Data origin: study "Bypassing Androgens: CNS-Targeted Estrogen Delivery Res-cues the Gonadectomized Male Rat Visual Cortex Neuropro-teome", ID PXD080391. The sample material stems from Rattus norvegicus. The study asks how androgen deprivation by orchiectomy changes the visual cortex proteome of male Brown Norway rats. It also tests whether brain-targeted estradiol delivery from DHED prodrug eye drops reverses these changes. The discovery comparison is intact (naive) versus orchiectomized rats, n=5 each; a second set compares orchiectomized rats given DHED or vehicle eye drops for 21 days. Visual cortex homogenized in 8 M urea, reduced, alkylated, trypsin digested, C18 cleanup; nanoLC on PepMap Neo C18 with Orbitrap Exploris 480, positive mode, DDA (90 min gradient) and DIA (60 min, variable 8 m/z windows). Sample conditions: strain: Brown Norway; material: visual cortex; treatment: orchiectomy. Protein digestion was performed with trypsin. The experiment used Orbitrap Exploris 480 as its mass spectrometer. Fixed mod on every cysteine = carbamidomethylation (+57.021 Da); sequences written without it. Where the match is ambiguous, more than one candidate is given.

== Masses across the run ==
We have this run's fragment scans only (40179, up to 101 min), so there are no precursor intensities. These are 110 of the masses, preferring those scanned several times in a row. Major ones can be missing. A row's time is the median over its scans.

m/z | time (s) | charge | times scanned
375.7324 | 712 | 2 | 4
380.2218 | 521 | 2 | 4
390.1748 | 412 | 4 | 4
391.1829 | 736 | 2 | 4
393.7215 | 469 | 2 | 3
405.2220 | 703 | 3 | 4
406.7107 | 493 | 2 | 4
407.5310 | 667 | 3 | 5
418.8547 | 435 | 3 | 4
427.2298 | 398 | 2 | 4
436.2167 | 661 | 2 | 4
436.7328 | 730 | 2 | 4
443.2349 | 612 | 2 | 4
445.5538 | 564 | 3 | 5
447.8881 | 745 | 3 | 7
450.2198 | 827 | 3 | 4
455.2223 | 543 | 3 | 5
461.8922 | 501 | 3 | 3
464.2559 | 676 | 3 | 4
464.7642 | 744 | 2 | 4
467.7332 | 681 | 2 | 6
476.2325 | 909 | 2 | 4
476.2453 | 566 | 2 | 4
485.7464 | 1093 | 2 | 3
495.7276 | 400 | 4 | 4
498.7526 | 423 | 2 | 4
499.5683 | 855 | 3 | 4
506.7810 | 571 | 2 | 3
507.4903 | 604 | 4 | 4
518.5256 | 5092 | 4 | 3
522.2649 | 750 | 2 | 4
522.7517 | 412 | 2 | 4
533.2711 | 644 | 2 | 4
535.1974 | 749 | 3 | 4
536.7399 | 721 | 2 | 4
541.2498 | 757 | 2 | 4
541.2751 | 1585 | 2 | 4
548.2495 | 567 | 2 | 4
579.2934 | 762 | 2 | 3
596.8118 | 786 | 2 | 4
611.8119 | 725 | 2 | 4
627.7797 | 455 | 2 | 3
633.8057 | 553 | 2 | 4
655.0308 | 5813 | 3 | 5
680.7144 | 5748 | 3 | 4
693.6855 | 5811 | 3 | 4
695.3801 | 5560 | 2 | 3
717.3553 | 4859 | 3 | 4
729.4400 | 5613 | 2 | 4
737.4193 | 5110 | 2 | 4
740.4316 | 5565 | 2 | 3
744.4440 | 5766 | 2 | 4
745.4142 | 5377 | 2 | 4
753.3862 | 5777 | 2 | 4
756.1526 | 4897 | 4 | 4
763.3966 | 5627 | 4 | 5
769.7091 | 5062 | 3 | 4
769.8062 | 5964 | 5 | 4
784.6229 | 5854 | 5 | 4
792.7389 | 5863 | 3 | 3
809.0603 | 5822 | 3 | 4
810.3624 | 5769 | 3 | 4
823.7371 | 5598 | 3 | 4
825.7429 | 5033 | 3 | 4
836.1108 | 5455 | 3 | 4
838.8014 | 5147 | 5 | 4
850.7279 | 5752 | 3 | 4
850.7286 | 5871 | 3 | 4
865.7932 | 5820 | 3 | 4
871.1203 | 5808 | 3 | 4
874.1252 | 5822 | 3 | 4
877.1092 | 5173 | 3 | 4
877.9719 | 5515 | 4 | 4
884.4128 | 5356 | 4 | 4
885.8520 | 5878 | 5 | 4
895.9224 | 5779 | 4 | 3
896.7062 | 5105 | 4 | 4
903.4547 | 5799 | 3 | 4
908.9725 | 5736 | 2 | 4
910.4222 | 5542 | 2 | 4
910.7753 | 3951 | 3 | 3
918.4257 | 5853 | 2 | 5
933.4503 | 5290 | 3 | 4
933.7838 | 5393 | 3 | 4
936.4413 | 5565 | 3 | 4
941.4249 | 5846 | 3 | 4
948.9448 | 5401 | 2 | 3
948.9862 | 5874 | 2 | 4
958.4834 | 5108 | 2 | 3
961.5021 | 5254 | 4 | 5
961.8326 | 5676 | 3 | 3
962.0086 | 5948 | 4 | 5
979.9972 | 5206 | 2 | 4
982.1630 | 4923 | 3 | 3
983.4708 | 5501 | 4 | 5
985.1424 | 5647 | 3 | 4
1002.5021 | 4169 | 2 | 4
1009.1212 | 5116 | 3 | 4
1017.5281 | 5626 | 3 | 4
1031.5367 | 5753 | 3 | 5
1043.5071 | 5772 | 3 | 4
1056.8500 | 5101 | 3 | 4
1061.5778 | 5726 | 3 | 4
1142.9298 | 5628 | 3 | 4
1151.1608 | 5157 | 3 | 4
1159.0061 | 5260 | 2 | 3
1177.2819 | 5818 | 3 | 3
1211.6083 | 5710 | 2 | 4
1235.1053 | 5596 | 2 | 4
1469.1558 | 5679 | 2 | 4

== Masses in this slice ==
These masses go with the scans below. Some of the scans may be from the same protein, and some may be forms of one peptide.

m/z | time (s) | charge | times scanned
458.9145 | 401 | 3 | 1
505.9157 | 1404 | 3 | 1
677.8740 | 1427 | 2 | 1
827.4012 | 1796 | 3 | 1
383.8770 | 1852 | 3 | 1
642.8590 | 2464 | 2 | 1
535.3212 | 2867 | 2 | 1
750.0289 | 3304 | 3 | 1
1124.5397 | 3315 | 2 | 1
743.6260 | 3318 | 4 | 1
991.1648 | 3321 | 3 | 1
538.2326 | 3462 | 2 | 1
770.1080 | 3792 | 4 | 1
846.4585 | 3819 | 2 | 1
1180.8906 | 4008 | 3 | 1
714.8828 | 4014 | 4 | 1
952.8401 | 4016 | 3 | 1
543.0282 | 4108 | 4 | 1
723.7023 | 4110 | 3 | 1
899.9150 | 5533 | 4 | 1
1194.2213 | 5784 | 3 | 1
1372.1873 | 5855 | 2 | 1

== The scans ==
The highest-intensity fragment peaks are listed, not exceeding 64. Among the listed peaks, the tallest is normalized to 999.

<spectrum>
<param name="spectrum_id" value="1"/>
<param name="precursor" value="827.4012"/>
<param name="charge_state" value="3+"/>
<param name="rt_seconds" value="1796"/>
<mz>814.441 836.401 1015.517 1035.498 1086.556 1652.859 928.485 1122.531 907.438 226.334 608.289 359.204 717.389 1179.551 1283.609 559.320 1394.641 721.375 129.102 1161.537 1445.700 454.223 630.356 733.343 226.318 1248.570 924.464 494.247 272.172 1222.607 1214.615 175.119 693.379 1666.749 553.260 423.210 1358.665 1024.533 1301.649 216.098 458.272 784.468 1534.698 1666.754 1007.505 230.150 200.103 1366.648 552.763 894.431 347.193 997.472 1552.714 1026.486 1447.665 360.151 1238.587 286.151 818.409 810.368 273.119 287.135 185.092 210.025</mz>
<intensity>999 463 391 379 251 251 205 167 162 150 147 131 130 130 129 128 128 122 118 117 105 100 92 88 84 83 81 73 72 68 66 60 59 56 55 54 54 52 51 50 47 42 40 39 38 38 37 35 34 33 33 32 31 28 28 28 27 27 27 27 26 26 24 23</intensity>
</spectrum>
Proposed peptides: {"REHANIDAQSGSQASNPSATVSPR": "confident, 99%"}
From: NAD-dependent protein deacetylase sirtuin-2 (Sirt2, Q5RJQ4)
Annotation: y8 814.441 | b7 836.401 | y10 1015.517 | b9 1035.498 | y11 1086.556 | y9 928.485 | b10 1122.531 | b8 907.438 | b5 608.289 | y3 359.204 | y7 717.389 | b11 1179.551 | y5 559.320 | b13 1394.641 | b6 721.375 | b11-H2O 1161.537 | y15 1445.700 | b8(2+) 454.223 | y6 630.356 | b14(2+) 733.343 | b12-H2O 1248.570 | b4 494.247 | y2 272.172 | y12 1214.615 | y1 175.119 | a6 693.379 | b10-NH3(2+) 553.260 | b3 423.210 | y14 1358.665 | y13 1301.649 | QS internal 216.098 | y4 458.272 | b15-H2O 1534.698 | b16 1666.754 | a9 1007.505 | AQ internal 200.103 | a13 1366.648 | b10-H2O(2+) 552.763 | b15 1552.714 | b14-H2O 1447.665 | QSGS internal 360.151 | b2 286.151 | QSG internal 273.119 | AQS internal 287.135 | PS internal 185.092

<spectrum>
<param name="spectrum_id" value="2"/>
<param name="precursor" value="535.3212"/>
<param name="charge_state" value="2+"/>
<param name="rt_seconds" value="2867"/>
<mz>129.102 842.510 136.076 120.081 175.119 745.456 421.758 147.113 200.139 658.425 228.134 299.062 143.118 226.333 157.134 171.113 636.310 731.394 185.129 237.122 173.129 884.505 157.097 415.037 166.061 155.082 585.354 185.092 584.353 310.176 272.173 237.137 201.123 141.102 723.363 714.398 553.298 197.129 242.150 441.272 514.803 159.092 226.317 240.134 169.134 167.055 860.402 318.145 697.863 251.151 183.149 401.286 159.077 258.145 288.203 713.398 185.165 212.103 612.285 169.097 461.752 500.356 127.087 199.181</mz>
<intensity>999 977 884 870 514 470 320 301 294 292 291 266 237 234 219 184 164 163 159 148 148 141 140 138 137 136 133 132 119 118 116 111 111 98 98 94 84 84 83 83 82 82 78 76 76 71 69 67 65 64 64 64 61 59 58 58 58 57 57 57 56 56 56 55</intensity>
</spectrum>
Proposed peptides: {"INPSGTVLLR": "confident, 99%"}
From: Alpha-galactosidase (Gla, A6IVG1)
Annotation: y8 842.510 | y1 175.119 | y7 745.456 | y8(2+) 421.758 | a2 200.139 | y6 658.425 | b2 228.134 | GTV-H2O internal 240.134 | y3 401.286 | GTV internal 258.145 | y2 288.203 | y4 500.356

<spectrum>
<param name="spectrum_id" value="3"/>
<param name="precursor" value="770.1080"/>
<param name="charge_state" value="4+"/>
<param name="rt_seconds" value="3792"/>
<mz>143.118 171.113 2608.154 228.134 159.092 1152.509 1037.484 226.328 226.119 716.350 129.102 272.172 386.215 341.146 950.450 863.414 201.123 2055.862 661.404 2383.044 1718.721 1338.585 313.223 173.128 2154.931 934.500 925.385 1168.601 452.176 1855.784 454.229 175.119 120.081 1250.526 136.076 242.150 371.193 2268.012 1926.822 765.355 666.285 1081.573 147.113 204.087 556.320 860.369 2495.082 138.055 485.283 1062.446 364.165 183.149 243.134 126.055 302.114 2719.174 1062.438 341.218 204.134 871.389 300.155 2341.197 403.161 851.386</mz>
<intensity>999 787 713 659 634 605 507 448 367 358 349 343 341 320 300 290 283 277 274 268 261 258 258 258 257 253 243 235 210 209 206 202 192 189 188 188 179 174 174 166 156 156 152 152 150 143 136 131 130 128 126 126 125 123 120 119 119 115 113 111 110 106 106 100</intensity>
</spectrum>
Proposed peptides: {"VAGLEPQDLVEAHGTFYTSHCVNTSCGK": "confident, 99%"}
From: NAD-dependent protein deacetylase sirtuin-2 (Sirt2, Q5RJQ4)
Annotation: a2 143.118 | b2 171.113 | y23 2608.154 | b3 228.134 | PQ internal 226.119 | y1-H2O 129.102 | PQD internal 341.146 | y18 2055.862 | y21 2383.044 | y15 1718.721 | a4 313.223 | y19 2154.931 | y8 925.385 | y16 1855.784 | PQDL internal 454.229 | immonium F 120.081 | y11 1250.526 | immonium Y 136.076 | AGL internal 242.150 | AGLE internal 371.193 | y20 2268.012 | y17 1926.822 | y7 765.355 | y6 666.285 | y1 147.113 | y9 1062.446 | y3 364.165 | LE internal 243.134 | y24-H2O 2719.174 | b4 341.218 | y2 204.134 | GLE internal 300.155

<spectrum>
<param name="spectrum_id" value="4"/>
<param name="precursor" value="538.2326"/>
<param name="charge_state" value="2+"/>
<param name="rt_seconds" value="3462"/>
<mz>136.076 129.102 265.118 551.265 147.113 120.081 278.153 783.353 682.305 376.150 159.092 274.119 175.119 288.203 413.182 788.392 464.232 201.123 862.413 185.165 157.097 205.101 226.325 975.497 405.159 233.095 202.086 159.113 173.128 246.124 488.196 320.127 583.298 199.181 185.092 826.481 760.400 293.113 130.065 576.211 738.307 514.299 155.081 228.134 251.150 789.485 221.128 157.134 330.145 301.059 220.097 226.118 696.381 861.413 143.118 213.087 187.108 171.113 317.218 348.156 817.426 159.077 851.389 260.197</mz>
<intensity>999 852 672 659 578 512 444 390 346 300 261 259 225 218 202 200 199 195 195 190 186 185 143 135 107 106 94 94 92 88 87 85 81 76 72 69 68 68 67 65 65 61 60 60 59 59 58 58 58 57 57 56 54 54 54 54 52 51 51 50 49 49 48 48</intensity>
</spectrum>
Proposed peptides: {"EYTMSWMK": "confident, 99%"}
From: NAD-dependent protein deacetylase sirtuin-2 (Sirt2, Q5RJQ4)
Annotation: immonium Y 136.076 | y1-H2O 129.102 | a2 265.118 | y4 551.265 | y1 147.113 | y2 278.153 | y6 783.353 | y5 682.305 | b3-H2O 376.150 | immonium W 159.092 | SW internal 274.119 | y3 464.232 | TM-CO internal 205.101 | MSW internal 405.159 | TM internal 233.095 | SW-CO internal 246.124 | TMS internal 320.127 | b2 293.113

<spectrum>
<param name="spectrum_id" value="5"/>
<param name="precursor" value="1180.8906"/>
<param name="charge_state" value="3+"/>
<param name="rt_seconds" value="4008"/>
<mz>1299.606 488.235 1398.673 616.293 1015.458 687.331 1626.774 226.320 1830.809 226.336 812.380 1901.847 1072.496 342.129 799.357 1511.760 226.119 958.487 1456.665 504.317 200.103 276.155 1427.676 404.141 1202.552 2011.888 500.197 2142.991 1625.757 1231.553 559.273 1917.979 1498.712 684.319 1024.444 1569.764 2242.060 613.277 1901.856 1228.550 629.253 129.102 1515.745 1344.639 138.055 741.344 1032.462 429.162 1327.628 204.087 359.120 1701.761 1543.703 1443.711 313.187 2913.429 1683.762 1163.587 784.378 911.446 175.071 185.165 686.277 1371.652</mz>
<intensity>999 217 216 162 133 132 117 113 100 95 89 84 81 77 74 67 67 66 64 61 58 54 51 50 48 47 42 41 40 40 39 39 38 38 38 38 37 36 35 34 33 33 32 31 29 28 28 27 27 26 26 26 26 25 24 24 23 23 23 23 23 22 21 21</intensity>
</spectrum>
Proposed peptides: {"SSDNPQGLSEGRVESSAEAQIVPEDSALAGAPDEK": "confident, 99%"}
From: Microtubule-associated protein (Map2, A0A8I6GHK9)
Annotation: y13 1299.606 | y4 488.235 | y14 1398.673 | y6 616.293 | b20(2+) 1015.458 | y7 687.331 | b18 1830.809 | b19 1901.847 | PED internal 342.129 | b8 799.357 | y15 1511.760 | PQ internal 226.119 | y10 958.487 | b14 1456.665 | AQ internal 200.103 | y2 276.155 | b28(2+) 1427.676 | b4 404.141 | y12 1202.552 | b20-H2O 2011.888 | PEDSA internal 500.197 | b21 2142.991 | y5 559.273 | b22 2242.060 | b12 1228.550 | b6 629.253 | y1-H2O 129.102 | PEDS internal 429.162 | b13 1327.628 | b17 1701.761 | b15 1543.703 | AQI internal 313.187 | b17-H2O 1683.762 | y18-H2O(2+) 911.446 | b2 175.071 | b7 686.277 | y27(2+) 1371.652

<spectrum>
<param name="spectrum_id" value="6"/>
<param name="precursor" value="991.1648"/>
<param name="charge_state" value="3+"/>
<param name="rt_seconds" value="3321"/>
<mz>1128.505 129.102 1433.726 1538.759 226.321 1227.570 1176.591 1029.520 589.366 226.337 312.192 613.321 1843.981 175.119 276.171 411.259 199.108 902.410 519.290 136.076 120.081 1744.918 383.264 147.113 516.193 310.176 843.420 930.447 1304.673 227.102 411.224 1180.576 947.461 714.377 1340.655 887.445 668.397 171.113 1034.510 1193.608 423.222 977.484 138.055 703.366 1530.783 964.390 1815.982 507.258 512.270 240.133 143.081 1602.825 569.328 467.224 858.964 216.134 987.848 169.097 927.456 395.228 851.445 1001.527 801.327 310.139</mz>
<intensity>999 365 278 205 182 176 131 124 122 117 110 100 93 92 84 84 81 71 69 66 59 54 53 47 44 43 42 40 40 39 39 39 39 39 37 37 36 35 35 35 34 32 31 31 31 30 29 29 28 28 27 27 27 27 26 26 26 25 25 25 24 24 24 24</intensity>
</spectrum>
Proposed peptides: {"AAGPTSKTESVFKEPTLVPESSDTTTYK": "confident, 99%"}
From: NADH dehydrogenase [ubiquinone] flavoprotein 3, mitochondrial (Ndufv3, Q6PCU8)
Annotation: y10 1128.505 | y1-H2O 129.102 | b14 1433.726 | y14 1538.759 | y11 1227.570 | b12 1176.591 | b11 1029.520 | PTL internal 312.192 | b18 1843.981 | FK internal 276.171 | PTLV internal 411.259 | PT internal 199.108 | y8 902.410 | immonium Y 136.076 | immonium F 120.081 | b17 1744.918 | y1 147.113 | PESSD internal 516.193 | y2 310.176 | b9 843.420 | b10 930.447 | b13 1304.673 | EP internal 227.102 | y3 411.224 | b8 714.377 | y12 1340.655 | PT-CO internal 171.113 | b15 1530.783 | a18 1815.982 | y4 512.270 | b2 143.081 | b6-H2O 467.224 | SK internal 216.134 | a11 1001.527

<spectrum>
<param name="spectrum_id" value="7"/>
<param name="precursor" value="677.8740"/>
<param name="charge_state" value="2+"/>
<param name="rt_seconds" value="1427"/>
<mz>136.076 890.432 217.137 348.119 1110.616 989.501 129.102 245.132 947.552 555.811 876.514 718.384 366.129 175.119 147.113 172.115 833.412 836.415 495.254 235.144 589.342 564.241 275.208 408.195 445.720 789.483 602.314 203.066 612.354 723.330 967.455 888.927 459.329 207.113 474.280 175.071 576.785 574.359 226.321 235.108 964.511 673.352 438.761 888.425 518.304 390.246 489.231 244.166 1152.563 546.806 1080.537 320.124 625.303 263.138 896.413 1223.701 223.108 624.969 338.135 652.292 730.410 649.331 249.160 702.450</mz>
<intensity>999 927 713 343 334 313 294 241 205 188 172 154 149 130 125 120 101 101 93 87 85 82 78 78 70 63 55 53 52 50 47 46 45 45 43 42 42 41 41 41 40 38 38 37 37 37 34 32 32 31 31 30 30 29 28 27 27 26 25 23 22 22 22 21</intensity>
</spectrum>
Proposed peptides: {"MIYASSKDAIKK": "confident, 99%"}
From: Cofilin-1 (Cfl1, P45592) (or a close relative)
Annotation: immonium Y 136.076 | a2 217.137 | y10 1110.616 | y1-H2O 129.102 | b2 245.132 | y9 947.552 | y10(2+) 555.811 | y8 876.514 | y1 147.113 | y2 275.208 | b3 408.195 | y7 789.483 | y11(2+) 612.354 | b9 967.455 | y4 459.329 | YA-CO internal 207.113 | y9(2+) 474.280 | SS internal 175.071 | y5 574.359 | YA internal 235.108 | y8(2+) 438.761 | y10-H2O(2+) 546.806 | b10 1080.537 | b8 896.413 | y11 1223.701 | y6 702.450

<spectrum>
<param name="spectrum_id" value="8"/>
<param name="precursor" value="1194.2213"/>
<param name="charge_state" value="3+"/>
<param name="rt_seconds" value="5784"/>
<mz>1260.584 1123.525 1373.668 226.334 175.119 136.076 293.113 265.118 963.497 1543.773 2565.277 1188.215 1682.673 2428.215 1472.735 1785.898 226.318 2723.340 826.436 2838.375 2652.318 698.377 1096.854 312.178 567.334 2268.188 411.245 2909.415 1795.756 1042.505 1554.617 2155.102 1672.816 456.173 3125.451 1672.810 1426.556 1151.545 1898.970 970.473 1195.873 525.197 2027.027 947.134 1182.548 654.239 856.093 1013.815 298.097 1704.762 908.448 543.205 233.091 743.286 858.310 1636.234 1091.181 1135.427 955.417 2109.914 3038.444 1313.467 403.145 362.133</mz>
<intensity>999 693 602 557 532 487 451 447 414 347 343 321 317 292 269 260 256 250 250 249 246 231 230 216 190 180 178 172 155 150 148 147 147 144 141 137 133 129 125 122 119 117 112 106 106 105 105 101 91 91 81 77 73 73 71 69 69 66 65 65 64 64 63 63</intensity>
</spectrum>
Proposed peptides: {"EYYSEADASHCIQQILEAVLHCHQMGVVHR": "confident, 99%"}
From: Calcium/calmodulin-dependent protein kinase type II subunit beta (Camk2b, P08413) (or a close relative)
Annotation: y10 1260.584 | y9 1123.525 | y11 1373.668 | y1 175.119 | immonium Y 136.076 | b2 293.113 | a2 265.118 | y8 963.497 | y13 1543.773 | y21 2565.277 | parent-H2O(3+) 1188.215 | b14 1682.673 | y20 2428.215 | y12 1472.735 | y15 1785.898 | y23 2723.340 | y7 826.436 | y24 2838.375 | y22 2652.318 | y6 698.377 | y28(3+) 1096.854 | y2 312.178 | y5 567.334 | y19 2268.188 | y3 411.245 | y25 2909.415 | b15 1795.756 | y27(3+) 1042.505 | b13 1554.617 | y18 2155.102 | y14 1672.816 | b3 456.173 | b12 1426.556 | y16 1898.970 | b4-H2O 525.197 | y17 2027.027 | b5-H2O 654.239 | HC internal 298.097 | b4 543.205 | b6 743.286 | b7 858.310 | b10-H2O 1135.427 | y26 3038.444 | b11 1313.467 | SEAD internal 403.145

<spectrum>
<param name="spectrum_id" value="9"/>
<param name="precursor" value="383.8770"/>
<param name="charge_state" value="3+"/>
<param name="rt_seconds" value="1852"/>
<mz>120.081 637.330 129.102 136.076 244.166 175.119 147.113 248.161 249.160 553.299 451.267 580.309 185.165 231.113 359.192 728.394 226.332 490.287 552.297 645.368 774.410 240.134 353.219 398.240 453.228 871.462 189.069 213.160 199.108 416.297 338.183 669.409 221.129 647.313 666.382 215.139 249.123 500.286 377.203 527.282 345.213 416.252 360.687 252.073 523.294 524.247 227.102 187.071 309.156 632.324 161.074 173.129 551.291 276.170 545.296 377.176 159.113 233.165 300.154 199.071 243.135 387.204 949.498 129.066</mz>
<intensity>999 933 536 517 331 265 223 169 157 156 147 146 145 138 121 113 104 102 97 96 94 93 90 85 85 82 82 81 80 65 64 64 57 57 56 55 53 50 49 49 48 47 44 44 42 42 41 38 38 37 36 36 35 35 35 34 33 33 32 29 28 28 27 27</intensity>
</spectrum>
Proposed peptides: {"EKIFSEATPK": "confident, 99%"}
From: NAD-dependent protein deacetylase sirtuin-2 (Sirt2, Q5RJQ4)
Annotation: immonium F 120.081 | y1-H2O 129.102 | y2 244.166 | y1 147.113 | b2-H2O 240.134 | b3-H2O 353.219 | y4-H2O 398.240 | b4-H2O 500.286 | y5-H2O 527.282 | y3 345.213 | y4 416.252 | y6 632.324 | y5 545.296

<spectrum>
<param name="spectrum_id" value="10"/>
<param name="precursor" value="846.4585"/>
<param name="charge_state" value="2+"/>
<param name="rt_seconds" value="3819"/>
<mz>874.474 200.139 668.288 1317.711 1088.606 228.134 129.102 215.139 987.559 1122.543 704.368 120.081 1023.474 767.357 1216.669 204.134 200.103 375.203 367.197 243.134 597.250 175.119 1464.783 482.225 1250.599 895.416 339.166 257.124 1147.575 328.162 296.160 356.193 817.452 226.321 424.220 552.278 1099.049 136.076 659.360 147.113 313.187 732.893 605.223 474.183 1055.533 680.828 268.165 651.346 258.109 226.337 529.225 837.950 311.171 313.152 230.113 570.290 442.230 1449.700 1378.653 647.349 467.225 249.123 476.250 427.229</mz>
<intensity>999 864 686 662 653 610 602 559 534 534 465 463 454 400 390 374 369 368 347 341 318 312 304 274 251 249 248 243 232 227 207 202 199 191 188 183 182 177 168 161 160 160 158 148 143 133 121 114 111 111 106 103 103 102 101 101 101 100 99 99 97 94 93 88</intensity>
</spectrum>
Proposed peptides: {"NLFTQTLGLGSQKER": "confident, 99%"}
From: NAD-dependent protein deacetylase sirtuin-2 (Sirt2, Q5RJQ4)
Annotation: y8 874.474 | a2 200.139 | y12 1317.711 | y10 1088.606 | b2 228.134 | TL internal 215.139 | y9 987.559 | y6 704.368 | immonium F 120.081 | y11 1216.669 | b3 375.203 | y1 175.119 | y13 1464.783 | y7 817.452 | y12(2+) 659.360 | y13(2+) 732.893 | parent-NH3(2+) 837.950 | TQ internal 230.113 | y5 647.349 | FT internal 249.123 | b4 476.250
Looks chimeric with: ELAQQVQQVADDYGK (2+), giving y1 147.113 | y2 204.134 | b2 243.134 | y3 367.197 | b4 442.230 | y4 482.225 | b5 570.290 | y5 597.250 | y6 668.288 | y7 767.357 | y8 895.416 | y9 1023.474 | y10 1122.543 | y11 1250.599 | y12 1378.653 | y13 1449.700

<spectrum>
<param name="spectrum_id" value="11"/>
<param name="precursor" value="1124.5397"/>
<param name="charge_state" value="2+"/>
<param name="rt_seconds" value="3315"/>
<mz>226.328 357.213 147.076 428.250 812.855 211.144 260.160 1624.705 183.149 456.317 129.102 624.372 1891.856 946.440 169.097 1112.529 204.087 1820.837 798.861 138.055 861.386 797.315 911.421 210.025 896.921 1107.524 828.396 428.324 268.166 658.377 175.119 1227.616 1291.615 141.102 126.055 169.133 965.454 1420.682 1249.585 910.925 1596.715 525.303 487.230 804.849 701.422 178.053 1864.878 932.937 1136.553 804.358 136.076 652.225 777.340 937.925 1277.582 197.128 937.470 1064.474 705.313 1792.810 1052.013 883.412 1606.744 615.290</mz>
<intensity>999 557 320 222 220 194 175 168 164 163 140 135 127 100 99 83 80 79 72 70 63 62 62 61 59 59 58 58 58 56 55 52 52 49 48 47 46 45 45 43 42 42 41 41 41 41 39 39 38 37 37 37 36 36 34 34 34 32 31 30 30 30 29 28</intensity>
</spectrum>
Proposed peptides: {"DGKWQNVHFHCSGAPVAPLQ": "confident, 99%"}
From: Calcium/calmodulin-dependent protein kinase type II subunit beta (Camk2b, P08413)
Annotation: y3 357.213 | y1 147.076 | y4 428.250 | b14(2+) 812.855 | PL internal 211.144 | y2 260.160 | b14 1624.705 | PL-CO internal 183.149 | y6 624.372 | b17 1891.856 | b17(2+) 946.440 | AP internal 169.097 | b9 1112.529 | b16 1820.837 | b15(2+) 861.386 | b16(2+) isotope 911.421 | b7 828.396 | APV internal 268.166 | AP-CO internal 141.102 | PV-CO internal 169.133 | b8 965.454 | y13 1420.682 | b10 1249.585 | b16(2+) 910.925 | a14 1596.715 | b4 487.230 | y11 1136.553 | b13(2+) 777.340 | b17-NH3(2+) 937.925 | PV internal 197.128 | a8 937.470 | b11(2+) 705.313 | b5 615.290

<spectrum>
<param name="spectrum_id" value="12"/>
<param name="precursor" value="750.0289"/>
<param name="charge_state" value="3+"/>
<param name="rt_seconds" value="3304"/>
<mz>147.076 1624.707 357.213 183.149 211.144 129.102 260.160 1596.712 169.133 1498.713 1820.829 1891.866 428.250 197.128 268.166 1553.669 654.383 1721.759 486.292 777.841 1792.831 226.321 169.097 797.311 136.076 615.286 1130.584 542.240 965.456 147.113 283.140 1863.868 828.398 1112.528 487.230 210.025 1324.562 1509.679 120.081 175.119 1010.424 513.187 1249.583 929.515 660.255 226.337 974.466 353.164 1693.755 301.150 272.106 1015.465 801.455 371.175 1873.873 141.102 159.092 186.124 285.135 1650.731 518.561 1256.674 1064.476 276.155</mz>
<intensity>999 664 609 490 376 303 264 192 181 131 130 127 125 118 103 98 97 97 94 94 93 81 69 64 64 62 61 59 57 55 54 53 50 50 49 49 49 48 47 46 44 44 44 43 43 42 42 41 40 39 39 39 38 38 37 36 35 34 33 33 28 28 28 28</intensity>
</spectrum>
Same neutral mass as scan 11, in a different charge state and at about the same time. Shared peaks include scan 11's b10, b14, b16, b17, y1, y2, y3 and y4.
Proposed peptides: {"DGKWQNVHFHCSGAPVAPLQ": "confident, 99%"}
From: Calcium/calmodulin-dependent protein kinase type II subunit beta (Camk2b, P08413)
Annotation: y1 147.076 | b14 1624.707 | y3 357.213 | PL-CO internal 183.149 | PL internal 211.144 | y2 260.160 | a14 1596.712 | PV-CO internal 169.133 | b16 1820.829 | b17 1891.866 | y4 428.250 | PV internal 197.128 | APV internal 268.166 | b13 1553.669 | b15 1721.759 | a16 1792.831 | AP internal 169.097 | b5 615.286 | b8 965.456 | b3-H2O 283.140 | a17 1863.868 | b7 828.398 | b9 1112.528 | b4 487.230 | immonium F 120.081 | b10 1249.583 | y17(2+) 974.466 | a15 1693.755 | b3 301.150 | AP-CO internal 141.102 | immonium W 159.092 | GK internal 186.124 | HF internal 285.135

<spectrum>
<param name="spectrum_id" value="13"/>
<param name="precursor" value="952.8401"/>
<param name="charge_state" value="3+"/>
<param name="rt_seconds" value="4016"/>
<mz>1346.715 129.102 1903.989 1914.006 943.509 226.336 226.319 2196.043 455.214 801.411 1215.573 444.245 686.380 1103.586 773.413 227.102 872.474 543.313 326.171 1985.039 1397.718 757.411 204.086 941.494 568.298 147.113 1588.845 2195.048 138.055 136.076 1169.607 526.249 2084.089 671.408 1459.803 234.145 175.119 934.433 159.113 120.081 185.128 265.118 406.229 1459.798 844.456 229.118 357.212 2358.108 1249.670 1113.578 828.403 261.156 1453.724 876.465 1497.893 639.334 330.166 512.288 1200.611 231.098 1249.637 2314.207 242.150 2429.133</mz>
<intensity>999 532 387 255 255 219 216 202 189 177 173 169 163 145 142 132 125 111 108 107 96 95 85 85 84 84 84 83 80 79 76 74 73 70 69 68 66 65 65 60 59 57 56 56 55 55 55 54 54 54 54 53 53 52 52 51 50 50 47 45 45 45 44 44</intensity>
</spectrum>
Proposed peptides: {"SVKEVTEVAPEVEIPSSAKEDLLTASK": "confident, 99%"}
From: Microtubule-associated protein (Map2, A0A8I6GHK9)
Annotation: y13 1346.715 | y1-H2O 129.102 | y18 1914.006 | b9 943.509 | PEVE internal 455.214 | b4 444.245 | b7 773.413 | b8 872.474 | b5 543.313 | PEV internal 326.171 | y19 1985.039 | b13 1397.718 | PEVEI internal 568.298 | y1 147.113 | y15 1588.845 | b11 1169.607 | y20 2084.089 | y2 234.145 | a2 159.113 | y4 406.229 | y14 1459.798 | y16(2+) 844.456 | VKE internal 357.212 | y12 1249.670 | y8 876.465 | EVT internal 330.166 | y22 2314.207

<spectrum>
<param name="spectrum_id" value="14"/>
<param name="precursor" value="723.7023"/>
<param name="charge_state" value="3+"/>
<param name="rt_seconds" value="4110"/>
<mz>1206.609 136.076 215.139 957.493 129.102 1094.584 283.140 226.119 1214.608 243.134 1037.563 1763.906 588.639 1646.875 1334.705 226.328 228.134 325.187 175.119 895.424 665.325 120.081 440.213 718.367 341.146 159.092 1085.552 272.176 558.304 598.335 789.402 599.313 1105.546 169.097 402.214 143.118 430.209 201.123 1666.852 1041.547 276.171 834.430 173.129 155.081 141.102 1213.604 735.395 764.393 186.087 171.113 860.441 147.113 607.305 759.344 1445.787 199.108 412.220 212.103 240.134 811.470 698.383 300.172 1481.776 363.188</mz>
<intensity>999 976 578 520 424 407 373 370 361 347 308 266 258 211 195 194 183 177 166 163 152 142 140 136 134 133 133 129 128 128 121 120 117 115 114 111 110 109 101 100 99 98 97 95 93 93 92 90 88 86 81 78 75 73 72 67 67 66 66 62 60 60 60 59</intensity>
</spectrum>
Proposed peptides: {"ELYPGQFKPTICHYFIR": "confident, 99%"}
From: NAD-dependent protein deacetylase sirtuin-2 (Sirt2, Q5RJQ4)
Annotation: y9 1206.609 | immonium Y 136.076 | a2 215.139 | PGQ internal 283.140 | b2 243.134 | y14 1763.906 | y14(3+) 588.639 | y10 1334.705 | y1 175.119 | y6 895.424 | immonium F 120.081 | y5-NH3 718.367 | PGQFK internal 558.304 | y4 598.335 | PGQF internal 430.209 | y13 1666.852 | y5 735.395 | y11 1481.776
Looks chimeric with: ISPQVPNEVLGPELVHVSEK (3+), giving y1 147.113 | b2 201.123 | y3 363.188 | y5 599.313 | y6 698.383 | y7 811.470 | y9 1037.563 | y10 1094.584 | y15 1646.875

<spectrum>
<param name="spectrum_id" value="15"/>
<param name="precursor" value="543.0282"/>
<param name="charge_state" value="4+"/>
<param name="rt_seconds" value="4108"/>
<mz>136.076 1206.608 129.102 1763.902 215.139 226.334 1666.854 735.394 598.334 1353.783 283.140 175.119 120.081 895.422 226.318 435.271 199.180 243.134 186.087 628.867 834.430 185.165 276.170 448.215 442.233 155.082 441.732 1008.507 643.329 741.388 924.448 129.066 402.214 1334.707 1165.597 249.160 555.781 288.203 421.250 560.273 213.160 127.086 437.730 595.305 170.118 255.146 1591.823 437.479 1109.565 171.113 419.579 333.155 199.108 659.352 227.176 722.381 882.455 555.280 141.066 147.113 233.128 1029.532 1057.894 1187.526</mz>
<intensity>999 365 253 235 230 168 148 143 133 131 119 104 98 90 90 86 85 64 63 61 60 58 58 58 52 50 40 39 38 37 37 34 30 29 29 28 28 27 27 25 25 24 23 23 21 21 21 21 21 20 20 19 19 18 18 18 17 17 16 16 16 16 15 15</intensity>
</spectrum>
Same neutral mass as scan 14, in a different charge state and at about the same time. Shared peaks include scan 14's y1, y4, y5, y6, y9, y10, y13 and y14.
Proposed peptides: {"ELYPGQFKPTICHYFIR": "confident, 99%"}
From: NAD-dependent protein deacetylase sirtuin-2 (Sirt2, Q5RJQ4)
Annotation: immonium Y 136.076 | y9 1206.608 | y14 1763.902 | a2 215.139 | y13 1666.854 | y5 735.394 | y4 598.334 | PGQ internal 283.140 | y1 175.119 | immonium F 120.081 | y6 895.422 | y3 435.271 | b2 243.134 | GQ internal 186.087 | FK internal 276.170 | y6(2+) 448.215 | PG internal 155.082 | y14(4+) 441.732 | y7 1008.507 | y11(2+) 741.388 | y10 1334.707 | y2 288.203 | b5 560.273 | PG-CO internal 127.086 | y12-H2O 1591.823 | y8 1109.565 | PT-CO internal 171.113 | GQF internal 333.155 | PT internal 199.108 | y14(2+) 882.455 | y8(2+) 555.280

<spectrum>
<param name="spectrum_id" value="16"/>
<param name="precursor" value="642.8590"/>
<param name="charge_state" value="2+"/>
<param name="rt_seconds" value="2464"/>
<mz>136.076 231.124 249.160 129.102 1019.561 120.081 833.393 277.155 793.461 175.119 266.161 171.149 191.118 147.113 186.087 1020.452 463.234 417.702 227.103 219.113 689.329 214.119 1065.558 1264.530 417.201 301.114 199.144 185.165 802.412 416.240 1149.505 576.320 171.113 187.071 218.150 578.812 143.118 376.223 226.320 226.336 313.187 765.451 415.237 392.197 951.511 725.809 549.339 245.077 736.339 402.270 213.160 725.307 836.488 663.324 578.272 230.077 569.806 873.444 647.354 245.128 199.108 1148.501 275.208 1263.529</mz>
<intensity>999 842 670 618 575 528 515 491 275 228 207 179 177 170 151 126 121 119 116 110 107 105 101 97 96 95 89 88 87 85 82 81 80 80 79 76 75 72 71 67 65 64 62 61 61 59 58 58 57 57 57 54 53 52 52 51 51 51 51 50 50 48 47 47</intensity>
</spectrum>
Proposed peptides: {"KHPEPFFALAK": "confident, 99%"}
From: NAD-dependent protein deacetylase sirtuin-2 (Sirt2, Q5RJQ4)
Annotation: y1-H2O 129.102 | y9 1019.561 | immonium F 120.081 | y7 793.461 | b2 266.161 | y1 147.113 | PFFA internal 463.234 | PEPFFA internal 689.329 | PFFAL internal 576.320 | y2 218.150 | y10(2+) 578.812 | PFF internal 392.197 | y5 549.339 | y4 402.270 | b10(2+) 569.806 | PFFALA internal 647.354

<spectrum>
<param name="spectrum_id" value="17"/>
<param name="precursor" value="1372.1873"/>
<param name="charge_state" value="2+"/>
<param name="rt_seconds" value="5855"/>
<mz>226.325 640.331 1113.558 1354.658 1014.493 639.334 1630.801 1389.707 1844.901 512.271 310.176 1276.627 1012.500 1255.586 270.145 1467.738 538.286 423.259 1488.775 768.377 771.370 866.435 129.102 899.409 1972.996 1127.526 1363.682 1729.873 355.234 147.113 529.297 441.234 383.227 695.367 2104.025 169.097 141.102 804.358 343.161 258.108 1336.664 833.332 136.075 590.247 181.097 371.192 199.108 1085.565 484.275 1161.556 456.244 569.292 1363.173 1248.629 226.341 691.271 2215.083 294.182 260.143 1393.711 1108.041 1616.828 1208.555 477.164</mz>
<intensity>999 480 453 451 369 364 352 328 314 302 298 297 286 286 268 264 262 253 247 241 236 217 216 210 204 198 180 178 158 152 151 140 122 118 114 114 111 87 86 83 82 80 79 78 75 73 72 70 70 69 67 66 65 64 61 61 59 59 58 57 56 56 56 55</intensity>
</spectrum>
Proposed peptides: {"APTIEQMKDVYIVQDLMETDLYK": "confident, 99%"}
From: Mitogen-activated protein kinase 1 (Mapk1, P63086)
Annotation: b6 640.331 | b10 1113.558 | y11 1354.658 | b9 1014.493 | y5 639.334 | y13 1630.801 | b12 1389.707 | y15 1844.901 | b5 512.271 | y2 310.176 | b11 1276.627 | y8 1012.500 | y10 1255.586 | b3 270.145 | y12 1467.738 | y4 538.286 | y3 423.259 | b13 1488.775 | y6 768.377 | b7 771.370 | b15(2+) 866.435 | y1-H2O 129.102 | y16 1972.996 | y9 1127.526 | parent-H2O(2+) isotope 1363.682 | y14 1729.873 | a4 355.234 | y1 147.113 | PTIE internal 441.234 | b4 383.227 | y17 2104.025 | b2 169.097 | a2 141.102 | VQD internal 343.161 | EQ internal 258.108 | y22(2+) 1336.664 | immonium Y 136.075 | PT-H2O internal 181.097 | IEQ internal 371.192 | PT internal 199.108 | a10 1085.565 | a5 484.275 | IVQD internal 456.244 | PTIEQ internal 569.292 | parent-H2O(2+) 1363.173 | a11 1248.629 | y18-NH3 2215.083 | MK internal 260.143 | y18-NH3(2+) 1108.041 | b14 1616.828 | METD internal 477.164

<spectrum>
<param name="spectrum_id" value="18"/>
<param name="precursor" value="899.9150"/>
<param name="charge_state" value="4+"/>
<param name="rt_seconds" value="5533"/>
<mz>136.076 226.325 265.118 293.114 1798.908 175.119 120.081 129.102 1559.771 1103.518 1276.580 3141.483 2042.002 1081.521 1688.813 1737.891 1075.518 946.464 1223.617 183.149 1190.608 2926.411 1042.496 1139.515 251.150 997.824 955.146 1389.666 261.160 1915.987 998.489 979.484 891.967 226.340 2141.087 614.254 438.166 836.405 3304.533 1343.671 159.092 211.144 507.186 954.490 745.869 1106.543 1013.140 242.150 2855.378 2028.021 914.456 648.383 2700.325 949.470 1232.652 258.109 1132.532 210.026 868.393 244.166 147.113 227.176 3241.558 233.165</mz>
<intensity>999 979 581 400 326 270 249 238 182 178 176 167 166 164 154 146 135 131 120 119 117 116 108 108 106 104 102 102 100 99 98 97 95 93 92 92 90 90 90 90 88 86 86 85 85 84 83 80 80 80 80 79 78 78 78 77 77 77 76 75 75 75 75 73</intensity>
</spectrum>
Against scan 8, this peptide measures about 15.99 Da heavier. Recurring here: that scan's b2 and y1. Moved by the same mass: that scan's y8 to 979.484, y9 to 1139.515, y10 to 1276.580, y11 to 1389.666, y13 to 1559.771.
Proposed peptides: {"EYYSEADASHCIQQILEAVLHCHQM[Oxidation]GVVHR": "probable, 90%"}
From: Calcium/calmodulin-dependent protein kinase type II subunit beta (Camk2b, P08413) (or a close relative)
Annotation: immonium Y 136.076 | a2 265.118 | b2 293.114 | y1 175.119 | y13 1559.771 | y10 1276.580 | y27 3141.483 | y14 1688.813 | y15-CH4SO 1737.891 | y9-CH4SO 1075.518 | y9 1139.515 | y11 1389.666 | y8 979.484 | b3-H2O 438.166 | y14-NH3(2+) 836.405 | y28 3304.533 | ADA internal 258.109

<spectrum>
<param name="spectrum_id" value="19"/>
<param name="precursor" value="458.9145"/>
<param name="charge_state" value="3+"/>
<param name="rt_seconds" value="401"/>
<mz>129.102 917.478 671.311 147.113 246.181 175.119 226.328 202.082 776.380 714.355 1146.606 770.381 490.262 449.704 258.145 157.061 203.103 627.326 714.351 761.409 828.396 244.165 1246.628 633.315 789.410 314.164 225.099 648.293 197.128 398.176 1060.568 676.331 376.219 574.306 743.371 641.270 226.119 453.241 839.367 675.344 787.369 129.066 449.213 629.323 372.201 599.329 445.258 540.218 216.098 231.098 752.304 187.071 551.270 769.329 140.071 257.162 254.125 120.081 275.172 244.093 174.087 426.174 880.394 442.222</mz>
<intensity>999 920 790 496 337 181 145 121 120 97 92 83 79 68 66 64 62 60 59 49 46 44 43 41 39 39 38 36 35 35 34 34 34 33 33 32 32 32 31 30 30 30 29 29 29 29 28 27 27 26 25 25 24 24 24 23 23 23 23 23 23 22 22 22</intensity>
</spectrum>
Proposed peptides: {"KADGVKPQTN[Deamidated]STK": "unlikely, 25%", "something unlisted": "likely, 75%"}
From: Calcium/calmodulin-dependent protein kinase type II subunit beta (Camk2b, P08413), if the peptide is right
Annotation: y1-H2O 129.102 | y1 147.113 | y7 776.380 | y12 1246.628 | y10 1060.568 | parent-NH3(3+) 453.241 | y5 551.270

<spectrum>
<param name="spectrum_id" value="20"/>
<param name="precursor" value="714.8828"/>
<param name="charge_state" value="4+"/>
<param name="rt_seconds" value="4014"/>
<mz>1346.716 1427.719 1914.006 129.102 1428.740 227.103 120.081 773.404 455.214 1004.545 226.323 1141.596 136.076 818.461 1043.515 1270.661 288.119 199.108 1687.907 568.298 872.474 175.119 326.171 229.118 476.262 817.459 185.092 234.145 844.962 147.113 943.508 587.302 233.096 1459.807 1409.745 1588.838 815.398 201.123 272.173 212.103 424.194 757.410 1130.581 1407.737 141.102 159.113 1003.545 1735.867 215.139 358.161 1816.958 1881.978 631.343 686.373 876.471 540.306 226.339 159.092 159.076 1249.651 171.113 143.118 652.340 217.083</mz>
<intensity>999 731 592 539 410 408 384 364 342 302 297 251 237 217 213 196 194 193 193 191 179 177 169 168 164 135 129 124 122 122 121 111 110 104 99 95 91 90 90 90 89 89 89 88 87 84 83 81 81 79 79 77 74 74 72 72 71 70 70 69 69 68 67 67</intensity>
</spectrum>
Same neutral mass as scan 13, in a different charge state and at about the same time. The peaks in common include that scan's y1, y2, y8, y12, y13, y14, y15 and y18.
Proposed peptides: {"SVKEVTEVAPEVEIPSSAKEDLLTASK": "confident, 99%"}
From: Microtubule-associated protein (Map2, A0A8I6GHK9)
Annotation: y13 1346.716 | y18 1914.006 | y1-H2O 129.102 | b7 773.404 | PEVE internal 455.214 | y16 1687.907 | PEVEI internal 568.298 | b8 872.474 | PEV internal 326.171 | y2 234.145 | y1 147.113 | b9 943.508 | y14 1459.807 | y15 1588.838 | a2 159.113 | EVE internal 358.161 | y17 1816.958 | y8 876.471 | y12 1249.651

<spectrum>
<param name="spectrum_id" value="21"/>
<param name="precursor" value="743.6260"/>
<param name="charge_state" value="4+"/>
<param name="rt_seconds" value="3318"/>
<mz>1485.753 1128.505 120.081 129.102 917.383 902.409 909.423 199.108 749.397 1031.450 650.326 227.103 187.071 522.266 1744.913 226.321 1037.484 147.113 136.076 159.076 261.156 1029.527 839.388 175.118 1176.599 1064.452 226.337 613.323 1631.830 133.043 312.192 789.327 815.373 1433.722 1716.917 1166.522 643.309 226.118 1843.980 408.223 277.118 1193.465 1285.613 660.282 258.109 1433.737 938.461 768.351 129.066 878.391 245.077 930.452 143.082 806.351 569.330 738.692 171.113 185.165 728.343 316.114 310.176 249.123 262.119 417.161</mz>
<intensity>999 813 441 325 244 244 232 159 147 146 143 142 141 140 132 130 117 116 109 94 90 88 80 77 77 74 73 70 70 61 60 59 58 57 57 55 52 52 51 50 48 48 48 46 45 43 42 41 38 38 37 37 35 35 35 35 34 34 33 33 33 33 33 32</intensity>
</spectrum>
The same neutral mass as scan 6, at another charge and at about the same time. Recurring here: scan 6's b12, b14, b17, b18, y1, y2, y8 and y10.
Proposed peptides: {"AAGPTSKTESVFKEPTLVPESSDTTTYK": "confident, 99%"}
From: NADH dehydrogenase [ubiquinone] flavoprotein 3, mitochondrial (Ndufv3, Q6PCU8)
Annotation: y10 1128.505 | immonium F 120.081 | y1-H2O 129.102 | y8 902.409 | y9 1031.450 | b17 1744.913 | y1 147.113 | immonium Y 136.076 | b11 1029.527 | b12 1176.599 | b7 613.323 | b16 1631.830 | PTL internal 312.192 | y7 815.373 | b14 1433.722 | a17 1716.917 | AGP internal 226.118 | b18 1843.980 | b10 930.452 | b2 143.082 | y6 728.343 | y2 310.176
Looks chimeric with: ADETKDEQFEQCVQNFNK (3+), giving b2 187.071 | y2 261.156 | b3 316.114 | y3 408.223 | b4 417.161 | y4 522.266 | y5 650.326 | b6 660.282 | y6 749.397 | b7 789.327 | y7 909.423 | b8 917.383 | y8 1037.484 | b9 1064.452 | y9 1166.522

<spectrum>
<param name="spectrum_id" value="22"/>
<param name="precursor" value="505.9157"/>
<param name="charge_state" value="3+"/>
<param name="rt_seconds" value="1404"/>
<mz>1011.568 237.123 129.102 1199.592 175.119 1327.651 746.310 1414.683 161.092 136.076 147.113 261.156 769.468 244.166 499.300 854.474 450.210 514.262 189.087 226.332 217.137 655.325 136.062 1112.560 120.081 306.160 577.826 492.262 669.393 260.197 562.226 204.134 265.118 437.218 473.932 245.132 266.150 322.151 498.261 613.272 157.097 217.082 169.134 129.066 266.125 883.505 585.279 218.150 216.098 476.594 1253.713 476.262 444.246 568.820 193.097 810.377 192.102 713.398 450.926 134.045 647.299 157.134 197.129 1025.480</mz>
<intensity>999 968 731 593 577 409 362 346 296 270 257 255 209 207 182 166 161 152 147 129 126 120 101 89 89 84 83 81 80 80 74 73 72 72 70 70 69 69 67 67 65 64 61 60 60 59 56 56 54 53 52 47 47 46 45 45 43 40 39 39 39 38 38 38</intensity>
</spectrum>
Proposed peptides: {"TSQSEETRVWHR": "confident, 99%"}
From: Calcium/calmodulin-dependent protein kinase type II subunit beta (Camk2b, P08413) (or a close relative)
Annotation: y9 1199.592 | y1 175.119 | y10 1327.651 | y11 1414.683 | a2 161.092 | y6 854.474 | b2 189.087 | y10-H2O(2+) 655.325 | y8 1112.560 | y7(2+) 492.262 | y3 498.261

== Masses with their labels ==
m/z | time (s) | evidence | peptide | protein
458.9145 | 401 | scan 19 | KADGVKPQTN[Deamidated]STK (only a guess) | Camk2b, if the peptide is right
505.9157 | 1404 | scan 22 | TSQSEETRVWHR | Camk2b (or a close relative)
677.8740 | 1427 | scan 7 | MIYASSKDAIKK | Cfl1 (or a close relative)
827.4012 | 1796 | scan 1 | REHANIDAQSGSQASNPSATVSPR | Sirt2
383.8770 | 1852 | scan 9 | EKIFSEATPK | Sirt2
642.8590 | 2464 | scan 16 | KHPEPFFALAK | Sirt2
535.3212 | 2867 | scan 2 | INPSGTVLLR | Gla
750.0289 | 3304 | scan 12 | DGKWQNVHFHCSGAPVAPLQ | Camk2b
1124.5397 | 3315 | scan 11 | DGKWQNVHFHCSGAPVAPLQ | Camk2b
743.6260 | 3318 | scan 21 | AAGPTSKTESVFKEPTLVPESSDTTTYK | Ndufv3
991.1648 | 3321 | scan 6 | AAGPTSKTESVFKEPTLVPESSDTTTYK | Ndufv3
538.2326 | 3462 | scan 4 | EYTMSWMK | Sirt2
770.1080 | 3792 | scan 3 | VAGLEPQDLVEAHGTFYTSHCVNTSCGK | Sirt2
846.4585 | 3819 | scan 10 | NLFTQTLGLGSQKER | Sirt2
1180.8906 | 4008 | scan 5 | SSDNPQGLSEGRVESSAEAQIVPEDSALAGAPDEK | Map2
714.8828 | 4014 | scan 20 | SVKEVTEVAPEVEIPSSAKEDLLTASK | Map2
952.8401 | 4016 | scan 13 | SVKEVTEVAPEVEIPSSAKEDLLTASK | Map2
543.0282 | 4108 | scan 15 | ELYPGQFKPTICHYFIR | Sirt2
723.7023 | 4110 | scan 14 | ELYPGQFKPTICHYFIR | Sirt2
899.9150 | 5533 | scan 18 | EYYSEADASHCIQQILEAVLHCHQM[Oxidation]GVVHR | Camk2b (or a close relative)
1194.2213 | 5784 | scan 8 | EYYSEADASHCIQQILEAVLHCHQMGVVHR | Camk2b (or a close relative)
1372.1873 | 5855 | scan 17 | APTIEQMKDVYIVQDLMETDLYK | Mapk1

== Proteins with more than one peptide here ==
- Scans 1, 3, 4, 9, 10, 14, 15 and 16: 7 peptides of NAD-dependent protein deacetylase sirtuin-2 (Sirt2, Q5RJQ4). These scans cover residues 6-20, 89-116, 138-183 and 309-332 of its 350 residues.
- Scans 5, 13 and 20: 2 peptides of Microtubule-associated protein (Map2, A0A8I6GHK9). These scans cover residues 258-319 of its 1990 residues.
- Scans 8, 11, 12, 18 and 22: 3 peptides of Calcium/calmodulin-dependent protein kinase type II subunit beta (Camk2b, P08413). These scans cover residues 106-135, 510-521 and 523-542 of its 542 residues. 2 of the peptides could also come from a close relative. Scan 19 may belong here too.